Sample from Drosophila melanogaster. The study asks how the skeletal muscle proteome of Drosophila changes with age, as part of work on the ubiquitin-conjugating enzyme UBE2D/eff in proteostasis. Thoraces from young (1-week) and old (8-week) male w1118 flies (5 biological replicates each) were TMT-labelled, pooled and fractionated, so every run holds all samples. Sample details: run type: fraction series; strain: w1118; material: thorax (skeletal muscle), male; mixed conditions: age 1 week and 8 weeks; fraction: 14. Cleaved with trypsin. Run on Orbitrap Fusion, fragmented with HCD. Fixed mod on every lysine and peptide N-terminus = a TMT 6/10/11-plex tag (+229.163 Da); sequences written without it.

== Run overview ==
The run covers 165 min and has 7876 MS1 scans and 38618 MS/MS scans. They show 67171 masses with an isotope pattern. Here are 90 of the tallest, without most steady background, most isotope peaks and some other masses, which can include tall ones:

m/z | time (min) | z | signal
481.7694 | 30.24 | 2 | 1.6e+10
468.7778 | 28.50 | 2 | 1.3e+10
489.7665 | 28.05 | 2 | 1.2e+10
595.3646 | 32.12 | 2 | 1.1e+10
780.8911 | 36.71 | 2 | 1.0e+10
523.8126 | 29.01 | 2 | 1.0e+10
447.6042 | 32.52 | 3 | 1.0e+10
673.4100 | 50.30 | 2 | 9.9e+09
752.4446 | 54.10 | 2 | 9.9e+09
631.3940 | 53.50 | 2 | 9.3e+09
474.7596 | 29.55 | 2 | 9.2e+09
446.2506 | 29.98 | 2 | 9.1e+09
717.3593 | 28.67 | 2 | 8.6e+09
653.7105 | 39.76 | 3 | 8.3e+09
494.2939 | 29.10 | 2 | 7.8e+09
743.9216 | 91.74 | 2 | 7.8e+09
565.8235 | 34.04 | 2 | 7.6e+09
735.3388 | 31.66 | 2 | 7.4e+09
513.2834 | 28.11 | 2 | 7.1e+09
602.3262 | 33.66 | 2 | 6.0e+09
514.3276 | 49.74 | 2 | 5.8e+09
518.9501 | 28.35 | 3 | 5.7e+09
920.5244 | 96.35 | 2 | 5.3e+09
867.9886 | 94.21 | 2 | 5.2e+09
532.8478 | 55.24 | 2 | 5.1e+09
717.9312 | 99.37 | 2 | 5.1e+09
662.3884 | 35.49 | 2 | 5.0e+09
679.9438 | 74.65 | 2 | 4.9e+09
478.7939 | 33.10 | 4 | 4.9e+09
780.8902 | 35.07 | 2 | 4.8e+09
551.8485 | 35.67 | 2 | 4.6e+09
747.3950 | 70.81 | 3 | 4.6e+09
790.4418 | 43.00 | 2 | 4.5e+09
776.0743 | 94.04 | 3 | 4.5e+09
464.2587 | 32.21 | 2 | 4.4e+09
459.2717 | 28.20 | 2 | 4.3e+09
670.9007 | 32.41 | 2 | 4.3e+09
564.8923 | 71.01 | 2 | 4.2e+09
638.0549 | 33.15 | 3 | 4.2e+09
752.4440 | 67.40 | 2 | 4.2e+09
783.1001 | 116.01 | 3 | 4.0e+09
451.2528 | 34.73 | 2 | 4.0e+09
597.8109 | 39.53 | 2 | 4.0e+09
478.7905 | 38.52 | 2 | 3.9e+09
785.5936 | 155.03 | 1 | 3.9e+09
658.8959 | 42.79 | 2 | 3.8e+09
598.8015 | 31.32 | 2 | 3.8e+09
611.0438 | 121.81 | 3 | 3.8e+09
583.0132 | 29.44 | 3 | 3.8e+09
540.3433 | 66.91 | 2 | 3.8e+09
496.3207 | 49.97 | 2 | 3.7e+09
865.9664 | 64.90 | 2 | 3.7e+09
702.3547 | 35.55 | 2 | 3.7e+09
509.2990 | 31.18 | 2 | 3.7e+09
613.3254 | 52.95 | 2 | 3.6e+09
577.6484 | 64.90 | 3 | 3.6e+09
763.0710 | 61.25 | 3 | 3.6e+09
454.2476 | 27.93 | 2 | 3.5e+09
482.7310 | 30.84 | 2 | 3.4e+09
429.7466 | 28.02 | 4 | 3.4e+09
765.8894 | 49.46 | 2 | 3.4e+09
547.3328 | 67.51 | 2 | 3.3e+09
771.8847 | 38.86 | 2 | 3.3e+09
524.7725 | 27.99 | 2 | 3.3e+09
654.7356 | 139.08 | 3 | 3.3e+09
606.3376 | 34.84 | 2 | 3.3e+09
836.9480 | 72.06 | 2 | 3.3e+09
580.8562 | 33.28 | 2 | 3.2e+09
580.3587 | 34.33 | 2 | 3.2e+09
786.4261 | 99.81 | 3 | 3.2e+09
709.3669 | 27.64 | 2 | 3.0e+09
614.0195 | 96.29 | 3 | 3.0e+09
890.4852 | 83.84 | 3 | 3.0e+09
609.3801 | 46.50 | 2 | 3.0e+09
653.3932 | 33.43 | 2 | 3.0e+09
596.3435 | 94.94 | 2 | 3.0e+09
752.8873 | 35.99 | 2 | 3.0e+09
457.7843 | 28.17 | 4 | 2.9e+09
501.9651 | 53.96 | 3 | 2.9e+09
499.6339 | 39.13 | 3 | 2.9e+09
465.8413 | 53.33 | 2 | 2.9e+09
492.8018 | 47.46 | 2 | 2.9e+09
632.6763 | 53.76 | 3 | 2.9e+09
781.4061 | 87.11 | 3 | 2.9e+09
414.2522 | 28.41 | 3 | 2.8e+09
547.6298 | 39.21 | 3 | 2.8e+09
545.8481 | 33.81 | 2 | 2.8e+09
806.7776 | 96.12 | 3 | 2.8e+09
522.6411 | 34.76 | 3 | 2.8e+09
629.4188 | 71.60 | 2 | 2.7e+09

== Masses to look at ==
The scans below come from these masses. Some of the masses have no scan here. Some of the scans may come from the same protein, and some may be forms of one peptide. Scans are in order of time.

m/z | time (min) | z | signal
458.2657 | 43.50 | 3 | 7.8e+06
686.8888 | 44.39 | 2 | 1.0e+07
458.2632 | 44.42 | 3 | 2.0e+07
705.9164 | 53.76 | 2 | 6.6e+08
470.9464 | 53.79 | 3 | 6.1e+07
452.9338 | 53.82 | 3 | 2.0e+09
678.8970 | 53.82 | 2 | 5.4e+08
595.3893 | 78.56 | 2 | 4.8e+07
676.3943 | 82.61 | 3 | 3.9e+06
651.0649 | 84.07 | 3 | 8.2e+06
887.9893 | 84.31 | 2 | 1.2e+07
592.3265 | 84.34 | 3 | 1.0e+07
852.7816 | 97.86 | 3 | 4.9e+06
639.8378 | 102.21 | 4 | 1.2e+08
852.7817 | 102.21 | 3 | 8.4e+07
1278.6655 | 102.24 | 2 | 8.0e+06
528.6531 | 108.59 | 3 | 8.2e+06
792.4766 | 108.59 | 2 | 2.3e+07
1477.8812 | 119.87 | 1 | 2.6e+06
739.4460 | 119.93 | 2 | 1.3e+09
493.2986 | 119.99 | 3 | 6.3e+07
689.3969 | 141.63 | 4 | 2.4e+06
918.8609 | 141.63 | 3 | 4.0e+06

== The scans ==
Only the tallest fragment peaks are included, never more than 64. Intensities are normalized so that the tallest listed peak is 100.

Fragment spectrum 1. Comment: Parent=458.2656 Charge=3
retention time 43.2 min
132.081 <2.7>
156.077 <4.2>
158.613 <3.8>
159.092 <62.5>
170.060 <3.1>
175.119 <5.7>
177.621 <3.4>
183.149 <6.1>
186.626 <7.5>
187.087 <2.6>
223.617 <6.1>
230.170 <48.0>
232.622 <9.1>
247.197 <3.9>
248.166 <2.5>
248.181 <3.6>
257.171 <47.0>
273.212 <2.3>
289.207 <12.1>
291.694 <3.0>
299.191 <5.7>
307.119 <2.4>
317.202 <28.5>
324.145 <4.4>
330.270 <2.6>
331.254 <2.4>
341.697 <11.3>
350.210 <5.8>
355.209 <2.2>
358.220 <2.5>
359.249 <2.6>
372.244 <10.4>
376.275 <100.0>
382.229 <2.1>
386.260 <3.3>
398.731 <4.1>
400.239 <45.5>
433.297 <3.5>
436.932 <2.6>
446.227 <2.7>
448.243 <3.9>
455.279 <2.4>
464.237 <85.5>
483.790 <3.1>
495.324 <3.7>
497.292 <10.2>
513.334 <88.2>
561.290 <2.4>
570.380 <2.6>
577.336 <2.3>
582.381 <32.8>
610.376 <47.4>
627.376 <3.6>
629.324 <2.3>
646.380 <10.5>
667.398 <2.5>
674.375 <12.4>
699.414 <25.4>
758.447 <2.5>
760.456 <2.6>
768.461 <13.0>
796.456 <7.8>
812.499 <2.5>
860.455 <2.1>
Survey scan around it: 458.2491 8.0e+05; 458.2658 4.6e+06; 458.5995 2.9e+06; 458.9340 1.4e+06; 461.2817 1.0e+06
Assignment: SM[Oxidation]PLWHK (very high, 99%)
Marked peaks: 376.275 (y(1)), 513.334 (y(2)), 257.171 (y(2)^2), 699.414 (y(3)), 350.210 (y(3)^2), 812.499 (y(4)), 455.279 (y(5)^2), 317.202 (b(1)), 464.237 (b(2)), 561.290 (b(3)), 674.375 (b(4)), 860.455 (b(5)), 359.249 (y(1)-NH3), 495.324 (y(2)-H2O), 341.697 (y(3)-NH3^2), 400.239 (b(2)-CH4SO), 446.227 (b(2)-H2O), 497.292 (b(3)-CH4SO), 610.376 (b(4)-CH4SO), 796.456 (b(5)-CH4SO), 289.207 (a(1)), 646.380 (a(4)), 436.932 (precursor-CH4SO^3), 324.145 (int(WH)), 159.092 (imm(W)), 230.170 (cleaved tag)

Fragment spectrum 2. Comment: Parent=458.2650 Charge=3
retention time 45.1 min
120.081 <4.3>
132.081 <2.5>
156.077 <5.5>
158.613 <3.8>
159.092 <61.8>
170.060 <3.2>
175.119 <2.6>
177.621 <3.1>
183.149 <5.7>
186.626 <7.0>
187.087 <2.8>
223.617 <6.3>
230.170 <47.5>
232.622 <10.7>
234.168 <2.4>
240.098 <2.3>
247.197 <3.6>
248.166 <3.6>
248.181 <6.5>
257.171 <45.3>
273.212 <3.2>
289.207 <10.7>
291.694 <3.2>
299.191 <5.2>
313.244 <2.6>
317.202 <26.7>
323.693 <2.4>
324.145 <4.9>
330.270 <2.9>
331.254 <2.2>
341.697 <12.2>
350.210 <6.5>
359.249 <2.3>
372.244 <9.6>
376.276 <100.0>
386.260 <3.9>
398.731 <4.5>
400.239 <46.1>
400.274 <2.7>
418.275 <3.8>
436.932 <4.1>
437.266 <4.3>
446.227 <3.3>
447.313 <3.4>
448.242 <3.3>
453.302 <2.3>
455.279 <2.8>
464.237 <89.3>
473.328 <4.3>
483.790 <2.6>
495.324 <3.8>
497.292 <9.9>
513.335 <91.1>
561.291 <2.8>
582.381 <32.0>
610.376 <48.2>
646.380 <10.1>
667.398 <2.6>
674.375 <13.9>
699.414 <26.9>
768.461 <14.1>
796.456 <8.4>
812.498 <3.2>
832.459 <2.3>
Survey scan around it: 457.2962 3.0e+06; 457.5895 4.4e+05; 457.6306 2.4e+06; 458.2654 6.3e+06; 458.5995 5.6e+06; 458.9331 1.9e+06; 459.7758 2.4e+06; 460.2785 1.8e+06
Same precursor as scan 1, but 2 min later. Shared peaks include that scan's b(4), y(1), y(2), y(2)^2, y(3), y(3)^2, y(4) and y(5)^2.
Assignment: SM[Oxidation]PLWHK (very high, 99%)
Marked peaks: 376.276 (y(1)), 513.335 (y(2)), 257.171 (y(2)^2), 699.414 (y(3)), 350.210 (y(3)^2), 812.498 (y(4)), 455.279 (y(5)^2), 317.202 (b(1)), 464.237 (b(2)), 561.291 (b(3)), 674.375 (b(4)), 359.249 (y(1)-NH3), 495.324 (y(2)-H2O), 341.697 (y(3)-NH3^2), 400.239 (b(2)-CH4SO), 446.227 (b(2)-H2O), 497.292 (b(3)-CH4SO), 610.376 (b(4)-CH4SO), 796.456 (b(5)-CH4SO), 289.207 (a(1)), 646.380 (a(4)), 436.932 (precursor-CH4SO^3), 324.145 (int(WH)), 159.092 (imm(W)), 230.170 (cleaved tag), 437.266 (precursor-CH4SO^3 isotope)

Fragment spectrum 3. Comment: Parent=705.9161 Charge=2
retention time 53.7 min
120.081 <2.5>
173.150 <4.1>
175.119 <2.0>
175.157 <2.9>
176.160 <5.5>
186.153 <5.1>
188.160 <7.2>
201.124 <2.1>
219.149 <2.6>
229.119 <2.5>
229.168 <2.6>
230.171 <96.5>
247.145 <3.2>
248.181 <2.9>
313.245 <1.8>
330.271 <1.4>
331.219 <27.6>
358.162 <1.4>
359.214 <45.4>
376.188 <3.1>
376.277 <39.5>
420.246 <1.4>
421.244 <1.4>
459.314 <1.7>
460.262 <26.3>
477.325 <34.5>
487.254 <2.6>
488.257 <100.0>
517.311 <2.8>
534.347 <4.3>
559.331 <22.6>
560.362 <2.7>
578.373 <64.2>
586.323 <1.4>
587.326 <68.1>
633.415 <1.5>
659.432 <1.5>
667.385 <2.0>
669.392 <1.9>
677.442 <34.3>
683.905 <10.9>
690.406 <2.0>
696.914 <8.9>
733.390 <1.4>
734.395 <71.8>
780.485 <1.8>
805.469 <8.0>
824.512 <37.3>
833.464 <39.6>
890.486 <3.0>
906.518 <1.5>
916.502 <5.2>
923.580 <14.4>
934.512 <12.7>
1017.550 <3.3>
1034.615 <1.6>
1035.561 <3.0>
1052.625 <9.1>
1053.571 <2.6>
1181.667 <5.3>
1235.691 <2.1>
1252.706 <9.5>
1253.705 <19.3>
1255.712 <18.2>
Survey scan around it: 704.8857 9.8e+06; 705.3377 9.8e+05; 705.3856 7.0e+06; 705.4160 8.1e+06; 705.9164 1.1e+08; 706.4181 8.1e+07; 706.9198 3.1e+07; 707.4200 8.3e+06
Assignment: EEVFVTTK (very high, 99%)
Marked peaks: 376.277 (y(1)), 477.325 (y(2)), 578.373 (y(3)), 677.442 (y(4)), 824.512 (y(5)), 923.580 (y(6)), 1052.625 (y(7)), 359.214 (b(1)), 488.257 (b(2)), 587.326 (b(3)), 734.395 (b(4)), 833.464 (b(5)), 934.512 (b(6)), 1035.561 (b(7)), 459.314 (y(2)-H2O), 560.362 (y(3)-H2O), 659.432 (y(4)-H2O), 1034.615 (y(7)-H2O), 916.502 (b(6)-H2O), 1017.550 (b(7)-H2O), 331.219 (a(1)), 460.262 (a(2)), 559.331 (a(3)), 805.469 (a(5)), 906.518 (a(6)), 696.914 (precursor-H2O^2), 201.124 (int(VT)), 219.149 (int(VF-CO)), 229.119 (int(EV)), 247.145 (int(VF)), 376.188 (int(EVF)), 120.081 (imm(F)), 230.171 (cleaved tag)

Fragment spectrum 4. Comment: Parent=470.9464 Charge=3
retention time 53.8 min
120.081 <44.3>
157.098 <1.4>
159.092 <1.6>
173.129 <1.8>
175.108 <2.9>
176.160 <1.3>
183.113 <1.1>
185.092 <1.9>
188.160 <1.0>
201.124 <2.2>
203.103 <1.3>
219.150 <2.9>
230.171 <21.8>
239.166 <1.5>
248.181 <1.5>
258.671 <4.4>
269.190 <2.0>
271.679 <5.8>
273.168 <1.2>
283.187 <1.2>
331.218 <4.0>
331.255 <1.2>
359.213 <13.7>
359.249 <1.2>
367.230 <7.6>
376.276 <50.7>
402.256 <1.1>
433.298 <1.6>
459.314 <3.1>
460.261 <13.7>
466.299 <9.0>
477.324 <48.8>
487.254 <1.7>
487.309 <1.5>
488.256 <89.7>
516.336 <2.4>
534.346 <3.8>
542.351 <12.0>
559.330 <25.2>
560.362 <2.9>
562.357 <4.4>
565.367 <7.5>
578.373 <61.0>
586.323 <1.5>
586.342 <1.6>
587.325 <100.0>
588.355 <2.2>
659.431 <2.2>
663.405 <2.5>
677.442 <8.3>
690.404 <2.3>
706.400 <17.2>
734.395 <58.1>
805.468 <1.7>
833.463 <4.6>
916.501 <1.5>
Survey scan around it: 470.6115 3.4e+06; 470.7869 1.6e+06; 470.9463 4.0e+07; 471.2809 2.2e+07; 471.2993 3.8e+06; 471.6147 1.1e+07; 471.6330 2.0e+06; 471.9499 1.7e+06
Same neutral mass as scan 3, in a different charge state and at about the same time. Recurring here: scan 3's b(2), b(3), b(4), b(5), y(1), y(2), y(3) and y(4).
Assignment: EEVFVTTK (very high, 99%)
Marked peaks: 376.276 (y(1)), 477.324 (y(2)), 239.166 (y(2)^2), 578.373 (y(3)), 677.442 (y(4)), 359.213 (b(1)), 488.256 (b(2)), 587.325 (b(3)), 734.395 (b(4)), 833.463 (b(5)), 359.249 (y(1)-NH3), 459.314 (y(2)-H2O), 560.362 (y(3)-H2O), 659.431 (y(4)-H2O), 916.501 (b(6)-H2O), 331.218 (a(1)), 460.261 (a(2)), 559.330 (a(3)), 706.400 (a(4)), 805.468 (a(5)), 173.129 (int(VT-CO)), 175.108 (int(TT-CO)), 183.113 (int(VT-H2O)), 185.092 (int(TT-H2O)), 201.124 (int(VT)), 203.103 (int(TT)), 120.081 (imm(F)), 230.171 (cleaved tag)

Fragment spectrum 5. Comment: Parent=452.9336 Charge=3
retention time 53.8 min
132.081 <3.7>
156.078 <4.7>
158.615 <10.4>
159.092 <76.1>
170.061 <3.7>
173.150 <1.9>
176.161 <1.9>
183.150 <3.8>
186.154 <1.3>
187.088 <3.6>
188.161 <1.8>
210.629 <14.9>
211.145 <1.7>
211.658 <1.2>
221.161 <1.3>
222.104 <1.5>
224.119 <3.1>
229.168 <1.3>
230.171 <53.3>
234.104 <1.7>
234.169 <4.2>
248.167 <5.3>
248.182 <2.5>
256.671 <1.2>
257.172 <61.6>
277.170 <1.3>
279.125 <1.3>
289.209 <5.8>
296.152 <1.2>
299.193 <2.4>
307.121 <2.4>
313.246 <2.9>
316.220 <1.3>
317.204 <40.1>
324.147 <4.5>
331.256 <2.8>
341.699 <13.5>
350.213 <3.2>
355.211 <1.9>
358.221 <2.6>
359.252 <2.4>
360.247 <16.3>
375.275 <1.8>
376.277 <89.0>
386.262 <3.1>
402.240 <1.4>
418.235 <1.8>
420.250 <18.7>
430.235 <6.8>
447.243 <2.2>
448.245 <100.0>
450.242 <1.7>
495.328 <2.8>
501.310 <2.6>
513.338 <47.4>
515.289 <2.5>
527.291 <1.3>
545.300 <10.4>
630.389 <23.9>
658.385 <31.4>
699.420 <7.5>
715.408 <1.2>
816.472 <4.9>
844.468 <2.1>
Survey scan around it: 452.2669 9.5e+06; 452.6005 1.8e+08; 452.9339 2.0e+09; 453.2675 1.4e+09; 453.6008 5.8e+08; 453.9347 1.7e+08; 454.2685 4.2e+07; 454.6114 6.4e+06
Compared with scan 2, this peptide measures about 15.99 Da lighter. Shared peaks include scan 2's b(1), y(1), y(2), y(2)^2, y(3) and y(3)^2. Shifted by that mass: scan 2's b(2) to 448.245, b(3) to 545.300, b(4) to 658.385.
Assignment: SMPLWHK (very high, 99%)
Marked peaks: 376.277 (y(1)), 513.338 (y(2)), 257.172 (y(2)^2), 699.420 (y(3)), 350.213 (y(3)^2), 317.204 (b(1)), 448.245 (b(2)), 545.300 (b(3)), 658.385 (b(4)), 844.468 (b(5)), 359.252 (y(1)-NH3), 495.328 (y(2)-H2O), 341.699 (y(3)-NH3^2), 430.235 (b(2)-H2O), 527.291 (b(3)-H2O), 289.209 (a(1)), 420.250 (a(2)), 630.389 (a(4)), 816.472 (a(5)), 183.150 (int(PL-CO)), 211.145 (int(PL)), 296.152 (int(WH-CO)), 324.147 (int(WH)), 159.092 (imm(W)), 230.171 (cleaved tag)

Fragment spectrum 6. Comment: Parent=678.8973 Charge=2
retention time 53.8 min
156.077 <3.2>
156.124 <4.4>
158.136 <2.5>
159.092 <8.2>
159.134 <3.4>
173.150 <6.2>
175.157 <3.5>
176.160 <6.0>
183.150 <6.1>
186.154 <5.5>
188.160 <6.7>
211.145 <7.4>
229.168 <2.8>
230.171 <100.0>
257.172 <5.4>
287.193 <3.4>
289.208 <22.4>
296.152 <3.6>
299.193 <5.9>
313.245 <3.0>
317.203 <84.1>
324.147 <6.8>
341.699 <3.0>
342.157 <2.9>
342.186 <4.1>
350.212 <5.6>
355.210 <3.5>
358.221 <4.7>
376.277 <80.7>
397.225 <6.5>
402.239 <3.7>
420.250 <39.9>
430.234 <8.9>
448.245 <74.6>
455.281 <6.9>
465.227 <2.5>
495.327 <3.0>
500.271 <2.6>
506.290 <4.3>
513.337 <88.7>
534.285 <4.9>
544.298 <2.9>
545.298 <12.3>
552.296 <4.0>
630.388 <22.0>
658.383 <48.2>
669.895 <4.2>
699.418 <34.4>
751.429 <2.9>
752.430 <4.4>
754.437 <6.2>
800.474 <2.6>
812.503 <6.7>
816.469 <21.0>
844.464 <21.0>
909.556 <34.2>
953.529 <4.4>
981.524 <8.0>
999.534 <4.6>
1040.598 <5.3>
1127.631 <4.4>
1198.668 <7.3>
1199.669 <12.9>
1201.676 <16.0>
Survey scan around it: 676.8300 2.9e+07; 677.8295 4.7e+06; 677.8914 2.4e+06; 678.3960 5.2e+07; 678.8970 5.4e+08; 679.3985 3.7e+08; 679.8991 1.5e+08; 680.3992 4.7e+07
Same neutral mass as scan 5, in a different charge state and at about the same time. The peaks in common include that scan's b(1), b(2), b(3), b(4), b(5), y(1), y(2) and y(3).
Assignment: SMPLWHK (very high, 99%)
Marked peaks: 376.277 (y(1)), 513.337 (y(2)), 699.418 (y(3)), 812.503 (y(4)), 909.556 (y(5)), 455.281 (y(5)^2), 1040.598 (y(6)), 317.203 (b(1)), 448.245 (b(2)), 545.298 (b(3)), 658.383 (b(4)), 844.464 (b(5)), 981.524 (b(6)), 495.327 (y(2)-H2O), 430.234 (b(2)-H2O), 289.208 (a(1)), 420.250 (a(2)), 630.388 (a(4)), 816.469 (a(5)), 953.529 (a(6)), 669.895 (precursor-H2O^2), 183.150 (int(PL-CO)), 211.145 (int(PL)), 296.152 (int(WH-CO)), 324.147 (int(WH)), 342.186 (int(MPL)), 397.225 (int(PLW)), 534.285 (int(PLWH)), 159.092 (imm(W)), 230.171 (cleaved tag)

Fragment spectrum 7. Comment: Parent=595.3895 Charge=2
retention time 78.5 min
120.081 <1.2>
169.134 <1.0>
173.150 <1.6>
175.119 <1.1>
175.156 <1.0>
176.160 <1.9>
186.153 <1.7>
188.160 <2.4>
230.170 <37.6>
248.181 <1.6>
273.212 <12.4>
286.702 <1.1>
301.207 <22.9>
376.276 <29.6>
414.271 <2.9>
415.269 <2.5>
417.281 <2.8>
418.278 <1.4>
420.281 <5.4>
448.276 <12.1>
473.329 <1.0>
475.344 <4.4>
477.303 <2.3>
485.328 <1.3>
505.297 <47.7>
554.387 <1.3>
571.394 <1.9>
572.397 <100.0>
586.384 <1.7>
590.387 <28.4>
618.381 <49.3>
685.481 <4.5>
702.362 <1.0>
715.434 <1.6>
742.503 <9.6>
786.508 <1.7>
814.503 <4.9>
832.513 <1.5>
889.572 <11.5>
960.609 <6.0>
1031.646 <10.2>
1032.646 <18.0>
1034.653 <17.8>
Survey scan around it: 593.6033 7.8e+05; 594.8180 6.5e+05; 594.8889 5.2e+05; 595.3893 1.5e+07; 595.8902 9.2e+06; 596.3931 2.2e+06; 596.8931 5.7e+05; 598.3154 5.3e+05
Assignment: AFGIPVK (very high, 99%)
Marked peaks: 376.276 (y(1)), 475.344 (y(2)), 572.397 (y(3)), 685.481 (y(4)), 742.503 (y(5)), 889.572 (y(6)), 301.207 (b(1)), 448.276 (b(2)), 505.297 (b(3)), 618.381 (b(4)), 715.434 (b(5)), 814.503 (b(6)), 554.387 (y(3)-H2O), 273.212 (a(1)), 420.281 (a(2)), 477.303 (a(3)), 590.387 (a(4)), 786.508 (a(6)), 586.384 (precursor-H2O^2), 120.081 (imm(F)), 230.170 (cleaved tag)

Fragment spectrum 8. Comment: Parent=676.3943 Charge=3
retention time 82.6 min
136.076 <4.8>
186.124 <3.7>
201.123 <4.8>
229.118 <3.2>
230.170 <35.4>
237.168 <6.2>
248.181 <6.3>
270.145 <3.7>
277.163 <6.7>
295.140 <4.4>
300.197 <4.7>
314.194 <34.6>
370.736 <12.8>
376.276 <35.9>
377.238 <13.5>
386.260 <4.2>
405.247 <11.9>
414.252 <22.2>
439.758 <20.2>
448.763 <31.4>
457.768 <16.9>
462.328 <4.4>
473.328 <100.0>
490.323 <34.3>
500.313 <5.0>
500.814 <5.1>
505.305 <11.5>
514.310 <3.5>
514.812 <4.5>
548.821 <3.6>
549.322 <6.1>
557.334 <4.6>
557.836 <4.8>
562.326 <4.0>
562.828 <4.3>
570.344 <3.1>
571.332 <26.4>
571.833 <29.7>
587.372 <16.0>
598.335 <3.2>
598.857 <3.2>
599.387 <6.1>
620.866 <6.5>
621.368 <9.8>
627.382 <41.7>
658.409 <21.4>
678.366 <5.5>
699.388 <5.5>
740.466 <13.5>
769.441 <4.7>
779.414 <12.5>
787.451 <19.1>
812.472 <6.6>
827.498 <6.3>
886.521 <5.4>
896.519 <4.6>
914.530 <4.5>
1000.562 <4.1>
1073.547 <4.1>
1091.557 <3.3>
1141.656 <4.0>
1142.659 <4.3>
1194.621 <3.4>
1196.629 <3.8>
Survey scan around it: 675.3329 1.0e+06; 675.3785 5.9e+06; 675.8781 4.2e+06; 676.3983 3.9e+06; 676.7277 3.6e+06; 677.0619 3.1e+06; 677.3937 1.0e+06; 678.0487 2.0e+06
Assignment: FIHLSSLNVEANPK (very high, 99%)
Marked peaks: 376.276 (y(1)), 473.328 (y(2)), 237.168 (y(2)^2), 587.372 (y(3)), 658.409 (y(4)), 787.451 (y(5)), 886.521 (y(6)), 1000.562 (y(7)), 377.238 (b(1)), 490.323 (b(2)), 627.382 (b(3)), 314.194 (b(3)^2), 740.466 (b(4)), 370.736 (b(4)^2), 827.498 (b(5)), 414.252 (b(5)^2), 914.530 (b(6)), 457.768 (b(6)^2), 514.310 (b(7)^2), 1141.656 (b(8)), 571.332 (b(8)^2), 620.866 (b(9)^2), 570.344 (y(3)-NH3), 405.247 (b(5)-H2O^2), 896.519 (b(6)-H2O), 448.763 (b(6)-H2O^2), 505.305 (b(7)-H2O^2), 562.326 (b(8)-H2O^2), 462.328 (a(2)), 599.387 (a(3)), 201.123 (int(LS)), 229.118 (int(VE)), 230.170 (cleaved tag), 562.828 (b(8)-H2O^2 isotope), 571.833 (b(8)^2 isotope), 621.368 (b(9)^2 isotope), 1142.659 (b(8) isotope)

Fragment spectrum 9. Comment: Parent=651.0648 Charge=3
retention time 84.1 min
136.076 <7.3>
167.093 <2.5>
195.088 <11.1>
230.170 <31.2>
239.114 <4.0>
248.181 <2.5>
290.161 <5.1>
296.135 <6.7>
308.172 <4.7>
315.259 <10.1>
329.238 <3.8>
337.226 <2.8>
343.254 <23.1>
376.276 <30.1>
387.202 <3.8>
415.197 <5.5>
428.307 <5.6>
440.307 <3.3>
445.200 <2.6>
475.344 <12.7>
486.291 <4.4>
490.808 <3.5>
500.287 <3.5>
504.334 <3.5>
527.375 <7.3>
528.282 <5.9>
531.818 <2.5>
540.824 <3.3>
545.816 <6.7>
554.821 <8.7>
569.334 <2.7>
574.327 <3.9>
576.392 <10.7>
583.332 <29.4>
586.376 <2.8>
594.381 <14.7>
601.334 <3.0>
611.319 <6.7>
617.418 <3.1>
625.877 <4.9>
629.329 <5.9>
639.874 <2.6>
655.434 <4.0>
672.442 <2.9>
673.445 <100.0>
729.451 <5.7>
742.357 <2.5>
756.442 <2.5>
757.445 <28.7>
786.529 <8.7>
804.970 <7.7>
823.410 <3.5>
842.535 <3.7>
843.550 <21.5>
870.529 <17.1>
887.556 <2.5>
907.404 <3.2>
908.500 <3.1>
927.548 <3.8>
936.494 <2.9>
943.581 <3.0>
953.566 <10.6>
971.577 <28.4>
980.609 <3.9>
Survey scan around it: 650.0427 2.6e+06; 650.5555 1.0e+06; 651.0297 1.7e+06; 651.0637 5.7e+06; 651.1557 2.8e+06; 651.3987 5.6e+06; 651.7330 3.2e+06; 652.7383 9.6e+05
Assignment: LPPGYLTHGLPTVK (very high, 99%)
Marked peaks: 376.276 (y(1)), 475.344 (y(2)), 576.392 (y(3)), 673.445 (y(4)), 337.226 (y(4)^2), 786.529 (y(5)), 843.550 (y(6)), 980.609 (y(7)), 490.808 (y(7)^2), 756.442 (y(12)^2), 804.970 (y(13)^2), 343.254 (b(1)), 440.307 (b(2)), 594.381 (b(4)), 757.445 (b(5)), 870.529 (b(6)), 971.577 (b(7)), 554.821 (b(8)^2), 583.332 (b(9)^2), 639.874 (b(10)^2), 655.434 (y(4)-H2O), 953.566 (b(7)-H2O), 545.816 (b(8)-H2O^2), 574.327 (b(9)-H2O^2), 315.259 (a(1)), 729.451 (a(5)), 842.535 (a(6)), 943.581 (a(7)), 167.093 (int(HG-CO)), 195.088 (int(HG)), 239.114 (int(TH)), 296.135 (int(THG)), 308.172 (int(HGL)), 415.197 (int(PPGY)), 528.282 (int(PPGYL)), 629.329 (int(PPGYLT)), 136.076 (imm(Y)), 230.170 (cleaved tag)

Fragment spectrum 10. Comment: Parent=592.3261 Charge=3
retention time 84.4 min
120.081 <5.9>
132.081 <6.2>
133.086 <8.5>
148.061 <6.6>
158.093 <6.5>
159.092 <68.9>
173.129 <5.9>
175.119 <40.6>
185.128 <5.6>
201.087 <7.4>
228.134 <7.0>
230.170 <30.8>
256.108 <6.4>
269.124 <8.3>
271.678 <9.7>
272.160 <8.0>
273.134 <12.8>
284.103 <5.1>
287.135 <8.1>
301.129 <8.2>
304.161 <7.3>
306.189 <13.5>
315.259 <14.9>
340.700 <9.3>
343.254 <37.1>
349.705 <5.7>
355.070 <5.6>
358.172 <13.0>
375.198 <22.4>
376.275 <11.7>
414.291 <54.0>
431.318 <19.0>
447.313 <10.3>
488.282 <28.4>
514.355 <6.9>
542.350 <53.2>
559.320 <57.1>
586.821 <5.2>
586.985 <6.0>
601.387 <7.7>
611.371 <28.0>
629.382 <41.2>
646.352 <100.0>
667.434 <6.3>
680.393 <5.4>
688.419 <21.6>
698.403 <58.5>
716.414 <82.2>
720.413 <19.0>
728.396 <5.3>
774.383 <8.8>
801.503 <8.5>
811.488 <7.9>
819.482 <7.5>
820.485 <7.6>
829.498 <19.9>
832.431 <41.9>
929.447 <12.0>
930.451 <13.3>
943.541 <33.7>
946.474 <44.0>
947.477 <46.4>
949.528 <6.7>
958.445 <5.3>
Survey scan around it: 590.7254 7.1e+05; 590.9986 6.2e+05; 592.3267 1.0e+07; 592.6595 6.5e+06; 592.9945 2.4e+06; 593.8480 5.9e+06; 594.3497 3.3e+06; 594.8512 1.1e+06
Assignment: IAQSSINWSALAER (very high, 99%)
Marked peaks: 175.119 (y(1)), 304.161 (y(2)), 375.198 (y(3)), 488.282 (y(4)), 559.320 (y(5)), 646.352 (y(6)), 832.431 (y(7)), 946.474 (y(8)), 343.254 (b(1)), 414.291 (b(2)), 542.350 (b(3)), 629.382 (b(4)), 716.414 (b(5)), 829.498 (b(6)), 943.541 (b(7)), 158.093 (y(1)-NH3), 287.135 (y(2)-NH3), 358.172 (y(3)-NH3), 929.447 (y(8)-NH3), 611.371 (b(4)-H2O), 698.403 (b(5)-H2O), 811.488 (b(6)-H2O), 315.259 (a(1)), 514.355 (a(3)), 601.387 (a(4)), 688.419 (a(5)), 801.503 (a(6)), 185.128 (int(AL)), 201.087 (int(AE)), 228.134 (int(IN)), 272.160 (int(SAL)), 273.134 (int(NW-CO)), 301.129 (int(NW)), 159.092 (imm(W)), 230.170 (cleaved tag), 930.451 (y(8)-NH3 isotope), 947.477 (y(8) isotope)

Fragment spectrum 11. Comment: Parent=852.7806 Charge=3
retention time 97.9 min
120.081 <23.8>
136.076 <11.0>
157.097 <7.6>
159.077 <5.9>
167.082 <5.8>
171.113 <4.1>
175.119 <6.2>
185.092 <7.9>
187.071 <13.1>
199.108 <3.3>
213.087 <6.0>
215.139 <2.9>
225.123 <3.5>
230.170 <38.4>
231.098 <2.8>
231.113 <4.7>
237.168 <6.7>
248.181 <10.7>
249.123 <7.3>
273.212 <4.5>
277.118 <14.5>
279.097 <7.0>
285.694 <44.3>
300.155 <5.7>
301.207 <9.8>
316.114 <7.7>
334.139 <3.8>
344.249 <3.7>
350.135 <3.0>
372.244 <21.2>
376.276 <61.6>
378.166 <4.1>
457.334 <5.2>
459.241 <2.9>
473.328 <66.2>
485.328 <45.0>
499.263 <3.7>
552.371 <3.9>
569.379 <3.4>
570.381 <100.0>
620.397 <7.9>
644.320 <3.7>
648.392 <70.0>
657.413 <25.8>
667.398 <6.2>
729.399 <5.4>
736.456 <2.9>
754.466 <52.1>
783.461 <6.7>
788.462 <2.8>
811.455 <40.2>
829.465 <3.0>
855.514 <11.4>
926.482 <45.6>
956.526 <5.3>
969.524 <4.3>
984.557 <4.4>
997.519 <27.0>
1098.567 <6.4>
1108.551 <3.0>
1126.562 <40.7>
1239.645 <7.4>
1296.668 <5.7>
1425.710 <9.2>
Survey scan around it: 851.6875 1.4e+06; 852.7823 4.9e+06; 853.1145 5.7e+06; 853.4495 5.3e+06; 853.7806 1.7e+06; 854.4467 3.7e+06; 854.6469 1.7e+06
Assignment: AALYYDAELGEFETPSPPK (very high, 99%)
Marked peaks: 376.276 (y(1)), 473.328 (y(2)), 237.168 (y(2)^2), 570.381 (y(3)), 285.694 (y(3)^2), 657.413 (y(4)), 754.466 (y(5)), 855.514 (y(6)), 984.557 (y(7)), 301.207 (b(1)), 372.244 (b(2)), 485.328 (b(3)), 648.392 (b(4)), 811.455 (b(5)), 926.482 (b(6)), 997.519 (b(7)), 1126.562 (b(8)), 1239.645 (b(9)), 1296.668 (b(10)), 1425.710 (b(11)), 552.371 (y(3)-H2O), 736.456 (y(5)-H2O), 1108.551 (b(8)-H2O), 273.212 (a(1)), 344.249 (a(2)), 457.334 (a(3)), 620.397 (a(4)), 783.461 (a(5)), 969.524 (a(7)), 1098.567 (a(8)), 157.097 (int(PS-CO)), 159.077 (int(DA-CO)), 167.082 (int(PS-H2O)), 171.113 (int(LG)), 185.092 (int(PS)), 187.071 (int(DA)), 199.108 (int(TP)), 213.087 (int(ET-H2O)), 231.098 (int(ET)), 249.123 (int(EF-CO)), 277.118 (int(EF)), 279.097 (int(YD)), 300.155 (int(ELG)), 316.114 (int(DAE)), 334.139 (int(GEF)), 350.135 (int(YDA)), 378.166 (int(FET)), 120.081 (imm(F)), 136.076 (imm(Y)), 230.170 (cleaved tag)

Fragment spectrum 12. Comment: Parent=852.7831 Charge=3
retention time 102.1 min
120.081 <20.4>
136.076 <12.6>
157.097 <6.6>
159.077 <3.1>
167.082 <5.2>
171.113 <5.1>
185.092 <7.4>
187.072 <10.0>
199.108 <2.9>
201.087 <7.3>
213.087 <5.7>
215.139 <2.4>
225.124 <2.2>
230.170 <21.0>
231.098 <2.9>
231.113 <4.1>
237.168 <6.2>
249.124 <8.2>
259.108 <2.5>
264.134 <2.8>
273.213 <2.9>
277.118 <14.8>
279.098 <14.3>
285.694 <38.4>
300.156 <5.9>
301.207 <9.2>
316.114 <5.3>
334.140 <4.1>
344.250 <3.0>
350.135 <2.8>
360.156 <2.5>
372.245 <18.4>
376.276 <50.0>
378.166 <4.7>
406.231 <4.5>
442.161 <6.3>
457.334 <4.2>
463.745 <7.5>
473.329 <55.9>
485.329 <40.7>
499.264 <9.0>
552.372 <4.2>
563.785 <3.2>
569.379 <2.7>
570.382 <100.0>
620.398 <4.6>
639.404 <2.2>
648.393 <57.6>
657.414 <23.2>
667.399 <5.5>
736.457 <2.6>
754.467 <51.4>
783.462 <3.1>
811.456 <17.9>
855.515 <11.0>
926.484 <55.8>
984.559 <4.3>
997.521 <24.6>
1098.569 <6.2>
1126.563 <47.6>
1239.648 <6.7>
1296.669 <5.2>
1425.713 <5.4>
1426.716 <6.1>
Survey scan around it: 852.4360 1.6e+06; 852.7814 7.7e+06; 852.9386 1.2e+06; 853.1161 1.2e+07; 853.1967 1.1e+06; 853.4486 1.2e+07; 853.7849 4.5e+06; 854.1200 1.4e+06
Same precursor as scan 11, but 4 min later. The peaks in common include scan 11's y(2), y(2)^2, y(3), y(3)^2, y(4), y(5), y(6) and y(7).
Assignment: AALYYDAELGEFETPSPPK (very high, 99%)
Marked peaks: 376.276 (y(1)), 473.329 (y(2)), 237.168 (y(2)^2), 570.382 (y(3)), 285.694 (y(3)^2), 657.414 (y(4)), 754.467 (y(5)), 855.515 (y(6)), 984.559 (y(7)), 301.207 (b(1)), 372.245 (b(2)), 485.329 (b(3)), 648.393 (b(4)), 811.456 (b(5)), 926.484 (b(6)), 997.521 (b(7)), 1126.563 (b(8)), 1239.648 (b(9)), 1296.669 (b(10)), 1425.713 (b(11)), 552.372 (y(3)-H2O), 639.404 (y(4)-H2O), 736.457 (y(5)-H2O), 273.213 (a(1)), 344.250 (a(2)), 457.334 (a(3)), 620.398 (a(4)), 783.462 (a(5)), 1098.569 (a(8)), 157.097 (int(PS-CO)), 159.077 (int(DA-CO)), 167.082 (int(PS-H2O)), 171.113 (int(LG)), 185.092 (int(PS)), 187.072 (int(DA)), 199.108 (int(TP)), 201.087 (int(AE)), 213.087 (int(ET-H2O)), 231.098 (int(ET)), 249.124 (int(EF-CO)), 259.108 (int(EF-H2O)), 277.118 (int(EF)), 279.098 (int(YD)), 300.156 (int(ELG)), 316.114 (int(DAE)), 334.140 (int(GEF)), 350.135 (int(YDA)), 360.156 (int(FET-H2O)), 378.166 (int(FET)), 442.161 (int(YYD)), 120.081 (imm(F)), 136.076 (imm(Y)), 230.170 (cleaved tag), 1426.716 (b(11) isotope)

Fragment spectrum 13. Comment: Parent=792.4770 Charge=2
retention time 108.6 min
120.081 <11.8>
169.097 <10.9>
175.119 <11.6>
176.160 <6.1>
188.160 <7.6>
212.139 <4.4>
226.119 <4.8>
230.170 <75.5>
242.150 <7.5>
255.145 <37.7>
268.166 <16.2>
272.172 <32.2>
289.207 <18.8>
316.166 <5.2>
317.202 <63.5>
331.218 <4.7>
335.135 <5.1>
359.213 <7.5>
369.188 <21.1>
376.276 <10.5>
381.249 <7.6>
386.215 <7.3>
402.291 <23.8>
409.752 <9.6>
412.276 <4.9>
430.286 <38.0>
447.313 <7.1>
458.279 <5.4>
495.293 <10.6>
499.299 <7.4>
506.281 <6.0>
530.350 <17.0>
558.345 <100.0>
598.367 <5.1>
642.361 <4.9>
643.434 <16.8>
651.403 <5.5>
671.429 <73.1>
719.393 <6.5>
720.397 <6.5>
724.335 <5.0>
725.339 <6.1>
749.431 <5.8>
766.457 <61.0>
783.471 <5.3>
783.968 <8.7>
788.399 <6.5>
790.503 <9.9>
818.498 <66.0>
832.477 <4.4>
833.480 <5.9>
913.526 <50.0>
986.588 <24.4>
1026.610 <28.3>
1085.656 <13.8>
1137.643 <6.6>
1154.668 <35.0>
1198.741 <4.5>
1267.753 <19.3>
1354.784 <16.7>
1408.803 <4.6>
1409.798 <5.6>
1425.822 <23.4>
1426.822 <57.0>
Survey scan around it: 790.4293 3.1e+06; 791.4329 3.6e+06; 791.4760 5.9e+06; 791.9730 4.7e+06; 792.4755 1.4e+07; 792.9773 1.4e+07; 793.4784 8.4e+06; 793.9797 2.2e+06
Assignment: SIQIFPAVLNPR (very high, 99%)
Marked peaks: 175.119 (y(1)), 272.172 (y(2)), 386.215 (y(3)), 499.299 (y(4)), 598.367 (y(5)), 766.457 (y(7)), 913.526 (y(8)), 1026.610 (y(9)), 1154.668 (y(10)), 1267.753 (y(11)), 317.202 (b(1)), 430.286 (b(2)), 558.345 (b(3)), 671.429 (b(4)), 818.498 (b(5)), 986.588 (b(7)), 1085.656 (b(8)), 1198.741 (b(9)), 255.145 (y(2)-NH3), 369.188 (y(3)-NH3), 749.431 (y(7)-NH3), 1137.643 (y(10)-NH3), 412.276 (b(2)-H2O), 289.207 (a(1)), 402.291 (a(2)), 530.350 (a(3)), 643.434 (a(4)), 790.503 (a(5)), 783.471 (precursor-H2O^2), 783.968 (precursor-NH3^2), 169.097 (int(PA)), 242.150 (int(IQ)), 268.166 (int(PAV)), 316.166 (int(FPA)), 381.249 (int(PAVL)), 495.293 (int(PAVLN)), 120.081 (imm(F)), 230.170 (cleaved tag)

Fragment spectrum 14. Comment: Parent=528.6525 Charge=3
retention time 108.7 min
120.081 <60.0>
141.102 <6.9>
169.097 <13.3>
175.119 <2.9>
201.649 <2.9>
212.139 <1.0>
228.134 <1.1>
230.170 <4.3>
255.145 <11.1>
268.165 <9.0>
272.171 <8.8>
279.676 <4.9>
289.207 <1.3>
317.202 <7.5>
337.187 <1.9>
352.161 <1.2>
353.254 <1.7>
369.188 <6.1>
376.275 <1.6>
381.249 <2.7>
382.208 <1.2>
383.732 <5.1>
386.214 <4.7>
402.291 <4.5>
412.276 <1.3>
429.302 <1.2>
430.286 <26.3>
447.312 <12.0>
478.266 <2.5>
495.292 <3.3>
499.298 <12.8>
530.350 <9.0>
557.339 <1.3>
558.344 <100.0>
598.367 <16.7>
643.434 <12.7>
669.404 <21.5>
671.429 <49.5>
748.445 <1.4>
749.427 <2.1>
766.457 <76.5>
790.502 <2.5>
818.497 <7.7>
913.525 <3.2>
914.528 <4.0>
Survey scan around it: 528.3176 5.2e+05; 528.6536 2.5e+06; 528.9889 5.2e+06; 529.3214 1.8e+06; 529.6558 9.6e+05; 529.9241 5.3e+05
Same neutral mass as scan 13, in a different charge state and at about the same time. The peaks in common include that scan's b(5), y(1), y(2), y(3), y(4), y(5), y(7) and y(8).
Assignment: SIQIFPAVLNPR (very high, 99%)
Marked peaks: 175.119 (y(1)), 272.171 (y(2)), 386.214 (y(3)), 499.298 (y(4)), 598.367 (y(5)), 669.404 (y(6)), 766.457 (y(7)), 383.732 (y(7)^2), 913.525 (y(8)), 317.202 (b(1)), 430.286 (b(2)), 558.344 (b(3)), 671.429 (b(4)), 818.497 (b(5)), 255.145 (y(2)-NH3), 369.188 (y(3)-NH3), 749.427 (y(7)-NH3), 412.276 (b(2)-H2O), 289.207 (a(1)), 402.291 (a(2)), 530.350 (a(3)), 643.434 (a(4)), 790.502 (a(5)), 141.102 (int(PA-CO)), 169.097 (int(PA)), 228.134 (int(LN)), 268.165 (int(PAV)), 381.249 (int(PAVL)), 495.292 (int(PAVLN)), 120.081 (imm(F)), 230.170 (cleaved tag)

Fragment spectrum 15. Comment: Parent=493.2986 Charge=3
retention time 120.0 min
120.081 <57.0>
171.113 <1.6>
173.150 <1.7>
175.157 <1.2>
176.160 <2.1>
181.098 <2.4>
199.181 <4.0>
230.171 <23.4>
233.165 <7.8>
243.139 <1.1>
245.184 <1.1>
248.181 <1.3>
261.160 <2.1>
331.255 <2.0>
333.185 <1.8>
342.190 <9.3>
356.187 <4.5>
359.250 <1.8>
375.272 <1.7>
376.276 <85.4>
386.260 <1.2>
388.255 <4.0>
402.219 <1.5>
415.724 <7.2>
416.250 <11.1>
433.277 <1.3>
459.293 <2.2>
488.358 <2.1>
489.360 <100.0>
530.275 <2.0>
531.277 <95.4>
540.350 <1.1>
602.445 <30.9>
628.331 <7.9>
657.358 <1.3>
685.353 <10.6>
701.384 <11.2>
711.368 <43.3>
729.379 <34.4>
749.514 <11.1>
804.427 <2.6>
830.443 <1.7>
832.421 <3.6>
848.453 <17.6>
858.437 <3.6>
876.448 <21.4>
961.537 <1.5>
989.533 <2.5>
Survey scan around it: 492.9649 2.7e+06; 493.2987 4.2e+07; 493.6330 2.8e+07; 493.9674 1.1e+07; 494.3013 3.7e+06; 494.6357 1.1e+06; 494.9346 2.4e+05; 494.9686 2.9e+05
Assignment: WDPTFLLK (very high, 99%)
Marked peaks: 376.276 (y(1)), 489.360 (y(2)), 245.184 (y(2)^2), 602.445 (y(3)), 749.514 (y(4)), 416.250 (b(1)), 531.277 (b(2)), 628.331 (b(3)), 729.379 (b(4)), 876.448 (b(5)), 989.533 (b(6)), 359.250 (y(1)-NH3), 711.368 (b(4)-H2O), 858.437 (b(5)-H2O), 388.255 (a(1)), 701.384 (a(4)), 848.453 (a(5)), 961.537 (a(6)), 233.165 (int(FL-CO)), 261.160 (int(FL)), 120.081 (imm(F)), 230.171 (cleaved tag)

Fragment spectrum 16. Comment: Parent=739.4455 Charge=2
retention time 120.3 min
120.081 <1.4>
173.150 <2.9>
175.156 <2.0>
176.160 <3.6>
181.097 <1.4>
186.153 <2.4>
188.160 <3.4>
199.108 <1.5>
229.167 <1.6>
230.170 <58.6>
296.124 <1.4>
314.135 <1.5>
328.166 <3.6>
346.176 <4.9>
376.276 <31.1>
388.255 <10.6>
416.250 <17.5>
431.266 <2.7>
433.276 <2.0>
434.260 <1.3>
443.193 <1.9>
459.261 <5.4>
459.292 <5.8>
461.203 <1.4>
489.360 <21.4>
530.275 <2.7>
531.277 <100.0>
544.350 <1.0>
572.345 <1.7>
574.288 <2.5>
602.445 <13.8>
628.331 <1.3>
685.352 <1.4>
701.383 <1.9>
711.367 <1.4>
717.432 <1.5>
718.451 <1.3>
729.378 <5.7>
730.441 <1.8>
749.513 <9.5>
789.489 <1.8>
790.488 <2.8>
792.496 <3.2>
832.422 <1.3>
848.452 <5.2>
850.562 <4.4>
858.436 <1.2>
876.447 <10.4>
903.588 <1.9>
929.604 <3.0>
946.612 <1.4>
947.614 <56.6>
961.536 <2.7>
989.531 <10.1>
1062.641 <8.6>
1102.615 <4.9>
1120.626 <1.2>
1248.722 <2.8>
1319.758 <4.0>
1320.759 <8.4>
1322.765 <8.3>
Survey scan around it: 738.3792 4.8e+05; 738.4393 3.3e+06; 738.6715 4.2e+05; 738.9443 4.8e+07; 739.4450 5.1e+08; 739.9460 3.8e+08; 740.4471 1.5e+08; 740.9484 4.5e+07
The same neutral mass as scan 15, at another charge and at about the same time. Recurring here: that scan's b(3), b(4), b(5), b(6), y(1), y(2), y(3) and y(4).
Assignment: WDPTFLLK (very high, 99%)
Marked peaks: 376.276 (y(1)), 489.360 (y(2)), 602.445 (y(3)), 749.513 (y(4)), 850.562 (y(5)), 947.614 (y(6)), 1062.641 (y(7)), 416.250 (b(1)), 531.277 (b(2)), 628.331 (b(3)), 729.378 (b(4)), 876.447 (b(5)), 989.531 (b(6)), 1102.615 (b(7)), 929.604 (y(6)-H2O), 711.367 (b(4)-H2O), 858.436 (b(5)-H2O), 388.255 (a(1)), 701.383 (a(4)), 848.452 (a(5)), 961.536 (a(6)), 730.441 (precursor-H2O^2), 181.097 (int(PT-H2O)), 199.108 (int(PT)), 296.124 (int(DPT-H2O)), 314.135 (int(DPT)), 328.166 (int(PTF-H2O)), 346.176 (int(PTF)), 459.261 (int(PTFL)), 461.203 (int(DPTF)), 572.345 (int(PTFLL)), 120.081 (imm(F)), 230.170 (cleaved tag)

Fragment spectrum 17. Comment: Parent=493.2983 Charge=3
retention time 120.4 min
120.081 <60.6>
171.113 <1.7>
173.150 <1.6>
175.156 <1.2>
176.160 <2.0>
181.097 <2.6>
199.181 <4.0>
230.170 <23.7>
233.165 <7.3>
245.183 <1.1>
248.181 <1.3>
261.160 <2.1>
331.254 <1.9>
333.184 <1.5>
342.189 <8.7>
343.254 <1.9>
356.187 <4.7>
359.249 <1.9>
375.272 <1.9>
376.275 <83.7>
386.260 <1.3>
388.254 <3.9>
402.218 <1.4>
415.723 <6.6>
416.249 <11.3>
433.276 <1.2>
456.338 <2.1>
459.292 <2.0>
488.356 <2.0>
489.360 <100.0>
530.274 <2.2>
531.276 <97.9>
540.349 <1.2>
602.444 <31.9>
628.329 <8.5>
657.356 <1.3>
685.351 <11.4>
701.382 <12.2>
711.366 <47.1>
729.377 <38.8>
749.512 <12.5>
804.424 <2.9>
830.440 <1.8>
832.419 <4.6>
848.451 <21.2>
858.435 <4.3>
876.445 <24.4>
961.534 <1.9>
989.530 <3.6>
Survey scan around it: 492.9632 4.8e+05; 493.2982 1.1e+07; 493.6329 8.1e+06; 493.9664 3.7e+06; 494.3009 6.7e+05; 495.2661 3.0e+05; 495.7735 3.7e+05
The same precursor as scan 15 and at about the same time. Shared peaks include scan 15's b(4), b(5), b(6), y(1), y(2), y(2)^2, y(3) and y(4).
Assignment: WDPTFLLK (very high, 99%)
Marked peaks: 376.275 (y(1)), 489.360 (y(2)), 245.183 (y(2)^2), 602.444 (y(3)), 749.512 (y(4)), 416.249 (b(1)), 531.276 (b(2)), 628.329 (b(3)), 729.377 (b(4)), 876.445 (b(5)), 989.530 (b(6)), 359.249 (y(1)-NH3), 711.366 (b(4)-H2O), 858.435 (b(5)-H2O), 388.254 (a(1)), 701.382 (a(4)), 848.451 (a(5)), 961.534 (a(6)), 233.165 (int(FL-CO)), 261.160 (int(FL)), 120.081 (imm(F)), 230.170 (cleaved tag)

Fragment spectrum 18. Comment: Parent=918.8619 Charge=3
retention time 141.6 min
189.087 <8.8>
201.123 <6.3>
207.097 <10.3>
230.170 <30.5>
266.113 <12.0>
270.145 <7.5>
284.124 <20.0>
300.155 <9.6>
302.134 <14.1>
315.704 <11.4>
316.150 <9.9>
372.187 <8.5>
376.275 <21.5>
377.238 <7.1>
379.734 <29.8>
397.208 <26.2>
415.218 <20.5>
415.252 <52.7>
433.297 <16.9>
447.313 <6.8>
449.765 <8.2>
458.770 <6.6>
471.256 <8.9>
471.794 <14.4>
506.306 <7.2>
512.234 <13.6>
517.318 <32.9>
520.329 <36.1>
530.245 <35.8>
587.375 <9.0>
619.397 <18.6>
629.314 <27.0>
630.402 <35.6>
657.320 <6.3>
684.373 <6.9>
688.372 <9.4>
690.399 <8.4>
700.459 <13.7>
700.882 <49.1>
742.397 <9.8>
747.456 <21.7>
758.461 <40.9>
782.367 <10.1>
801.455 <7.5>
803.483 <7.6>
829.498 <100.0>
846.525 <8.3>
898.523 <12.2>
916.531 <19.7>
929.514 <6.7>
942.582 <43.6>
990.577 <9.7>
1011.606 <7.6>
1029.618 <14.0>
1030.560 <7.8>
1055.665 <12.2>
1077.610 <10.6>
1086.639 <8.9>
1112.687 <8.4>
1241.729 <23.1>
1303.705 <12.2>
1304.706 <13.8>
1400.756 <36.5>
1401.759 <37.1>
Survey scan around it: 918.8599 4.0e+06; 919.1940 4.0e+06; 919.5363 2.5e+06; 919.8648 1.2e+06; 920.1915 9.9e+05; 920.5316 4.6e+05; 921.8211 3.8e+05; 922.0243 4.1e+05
Assignment: SSLIQAILGELPPESGSVQVSGK (very high, 99%)
Marked peaks: 376.275 (y(1)), 433.297 (y(2)), 520.329 (y(3)), 619.397 (y(4)), 747.456 (y(5)), 846.525 (y(6)), 990.577 (y(8)), 1077.610 (y(9)), 1303.705 (y(11)), 1400.756 (y(12)), 700.882 (y(12)^2), 517.318 (b(3)), 630.402 (b(4)), 758.461 (b(5)), 829.498 (b(6)), 942.582 (b(7)), 1055.665 (b(8)), 1112.687 (b(9)), 1241.729 (b(10)), 415.252 (y(6)-NH3^2), 916.531 (y(7)-NH3), 458.770 (y(7)-NH3^2), 201.123 (int(SL)), 300.155 (int(LGE)), 372.187 (int(GSVQ)), 397.208 (int(GELP)), 230.170 (cleaved tag), 1304.706 (y(11) isotope), 1401.759 (y(12) isotope)
Likely interfering peptide: LESELQTLHSDLDELLNEAK, charge 3, m/z 919.17; its peaks: 447.313 (y(2)), 688.372 (b(4)), 690.399 (y(4)), 801.455 (b(5)), 803.483 (y(5)), 929.514 (b(6)), 1030.560 (b(7))

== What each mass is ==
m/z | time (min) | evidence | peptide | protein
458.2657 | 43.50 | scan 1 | SM[Oxidation]PLWHK | NADH dehydrogenase [ubiquinone] 1 alpha subcomplex subunit 9, mitochondrial (A0A024E3A5)
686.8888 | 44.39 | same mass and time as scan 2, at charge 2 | SM[Oxidation]PLWHK | NADH dehydrogenase [ubiquinone] 1 alpha subcomplex subunit 9, mitochondrial (A0A024E3A5)
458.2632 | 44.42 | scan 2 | SM[Oxidation]PLWHK | NADH dehydrogenase [ubiquinone] 1 alpha subcomplex subunit 9, mitochondrial (A0A024E3A5)
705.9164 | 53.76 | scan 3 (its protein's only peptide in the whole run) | EEVFVTTK | Ar4 (rests on one peptide)
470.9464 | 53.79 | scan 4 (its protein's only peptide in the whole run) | EEVFVTTK | Ar4 (rests on one peptide)
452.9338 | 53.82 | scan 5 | SMPLWHK | NADH dehydrogenase [ubiquinone] 1 alpha subcomplex subunit 9, mitochondrial (A0A024E3A5)
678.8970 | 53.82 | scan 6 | SMPLWHK | NADH dehydrogenase [ubiquinone] 1 alpha subcomplex subunit 9, mitochondrial (A0A024E3A5)
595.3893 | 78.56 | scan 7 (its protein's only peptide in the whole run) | AFGIPVK | Cdk5 (rests on one peptide)
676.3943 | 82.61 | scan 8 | FIHLSSLNVEANPK | NADH dehydrogenase [ubiquinone] 1 alpha subcomplex subunit 9, mitochondrial (A0A024E3A5)
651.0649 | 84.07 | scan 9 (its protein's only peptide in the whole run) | LPPGYLTHGLPTVK | sw (rests on one peptide)
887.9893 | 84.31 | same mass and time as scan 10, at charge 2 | IAQSSINWSALAER | ATPsynD
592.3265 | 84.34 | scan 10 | IAQSSINWSALAER | ATPsynD
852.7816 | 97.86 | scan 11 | AALYYDAELGEFETPSPPK | NADH dehydrogenase [ubiquinone] 1 alpha subcomplex subunit 9, mitochondrial (A0A024E3A5)
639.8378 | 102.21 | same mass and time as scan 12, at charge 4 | AALYYDAELGEFETPSPPK | NADH dehydrogenase [ubiquinone] 1 alpha subcomplex subunit 9, mitochondrial (A0A024E3A5)
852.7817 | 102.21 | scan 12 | AALYYDAELGEFETPSPPK | NADH dehydrogenase [ubiquinone] 1 alpha subcomplex subunit 9, mitochondrial (A0A024E3A5)
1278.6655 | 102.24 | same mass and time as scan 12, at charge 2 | AALYYDAELGEFETPSPPK | NADH dehydrogenase [ubiquinone] 1 alpha subcomplex subunit 9, mitochondrial (A0A024E3A5)
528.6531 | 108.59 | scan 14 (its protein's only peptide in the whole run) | SIQIFPAVLNPR | Gld (rests on one peptide)
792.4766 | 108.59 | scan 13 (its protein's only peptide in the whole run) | SIQIFPAVLNPR | Gld (rests on one peptide)
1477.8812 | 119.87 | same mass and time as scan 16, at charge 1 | WDPTFLLK | NADH dehydrogenase [ubiquinone] 1 alpha subcomplex subunit 9, mitochondrial (A0A024E3A5)
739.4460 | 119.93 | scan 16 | WDPTFLLK | NADH dehydrogenase [ubiquinone] 1 alpha subcomplex subunit 9, mitochondrial (A0A024E3A5)
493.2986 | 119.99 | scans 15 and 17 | WDPTFLLK | NADH dehydrogenase [ubiquinone] 1 alpha subcomplex subunit 9, mitochondrial (A0A024E3A5)
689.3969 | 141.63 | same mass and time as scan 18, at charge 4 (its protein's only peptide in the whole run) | SSLIQAILGELPPESGSVQVSGK | Uncharacterized protein, isoform C (X2JAE9) (rests on one peptide)
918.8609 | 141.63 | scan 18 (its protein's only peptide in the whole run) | SSLIQAILGELPPESGSVQVSGK | Uncharacterized protein, isoform C (X2JAE9) (rests on one peptide)

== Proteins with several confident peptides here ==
- Scans 1, 2, 5, 6, 8, 11, 12, 15, 16 and 17: 4 peptides of NADH dehydrogenase [ubiquinone] 1 alpha subcomplex subunit 9, mitochondrial (CG6020-RA, A0A024E3A5). These scans cover residues 174-187, 244-250, 319-326 and 386-404 of its 416 residues.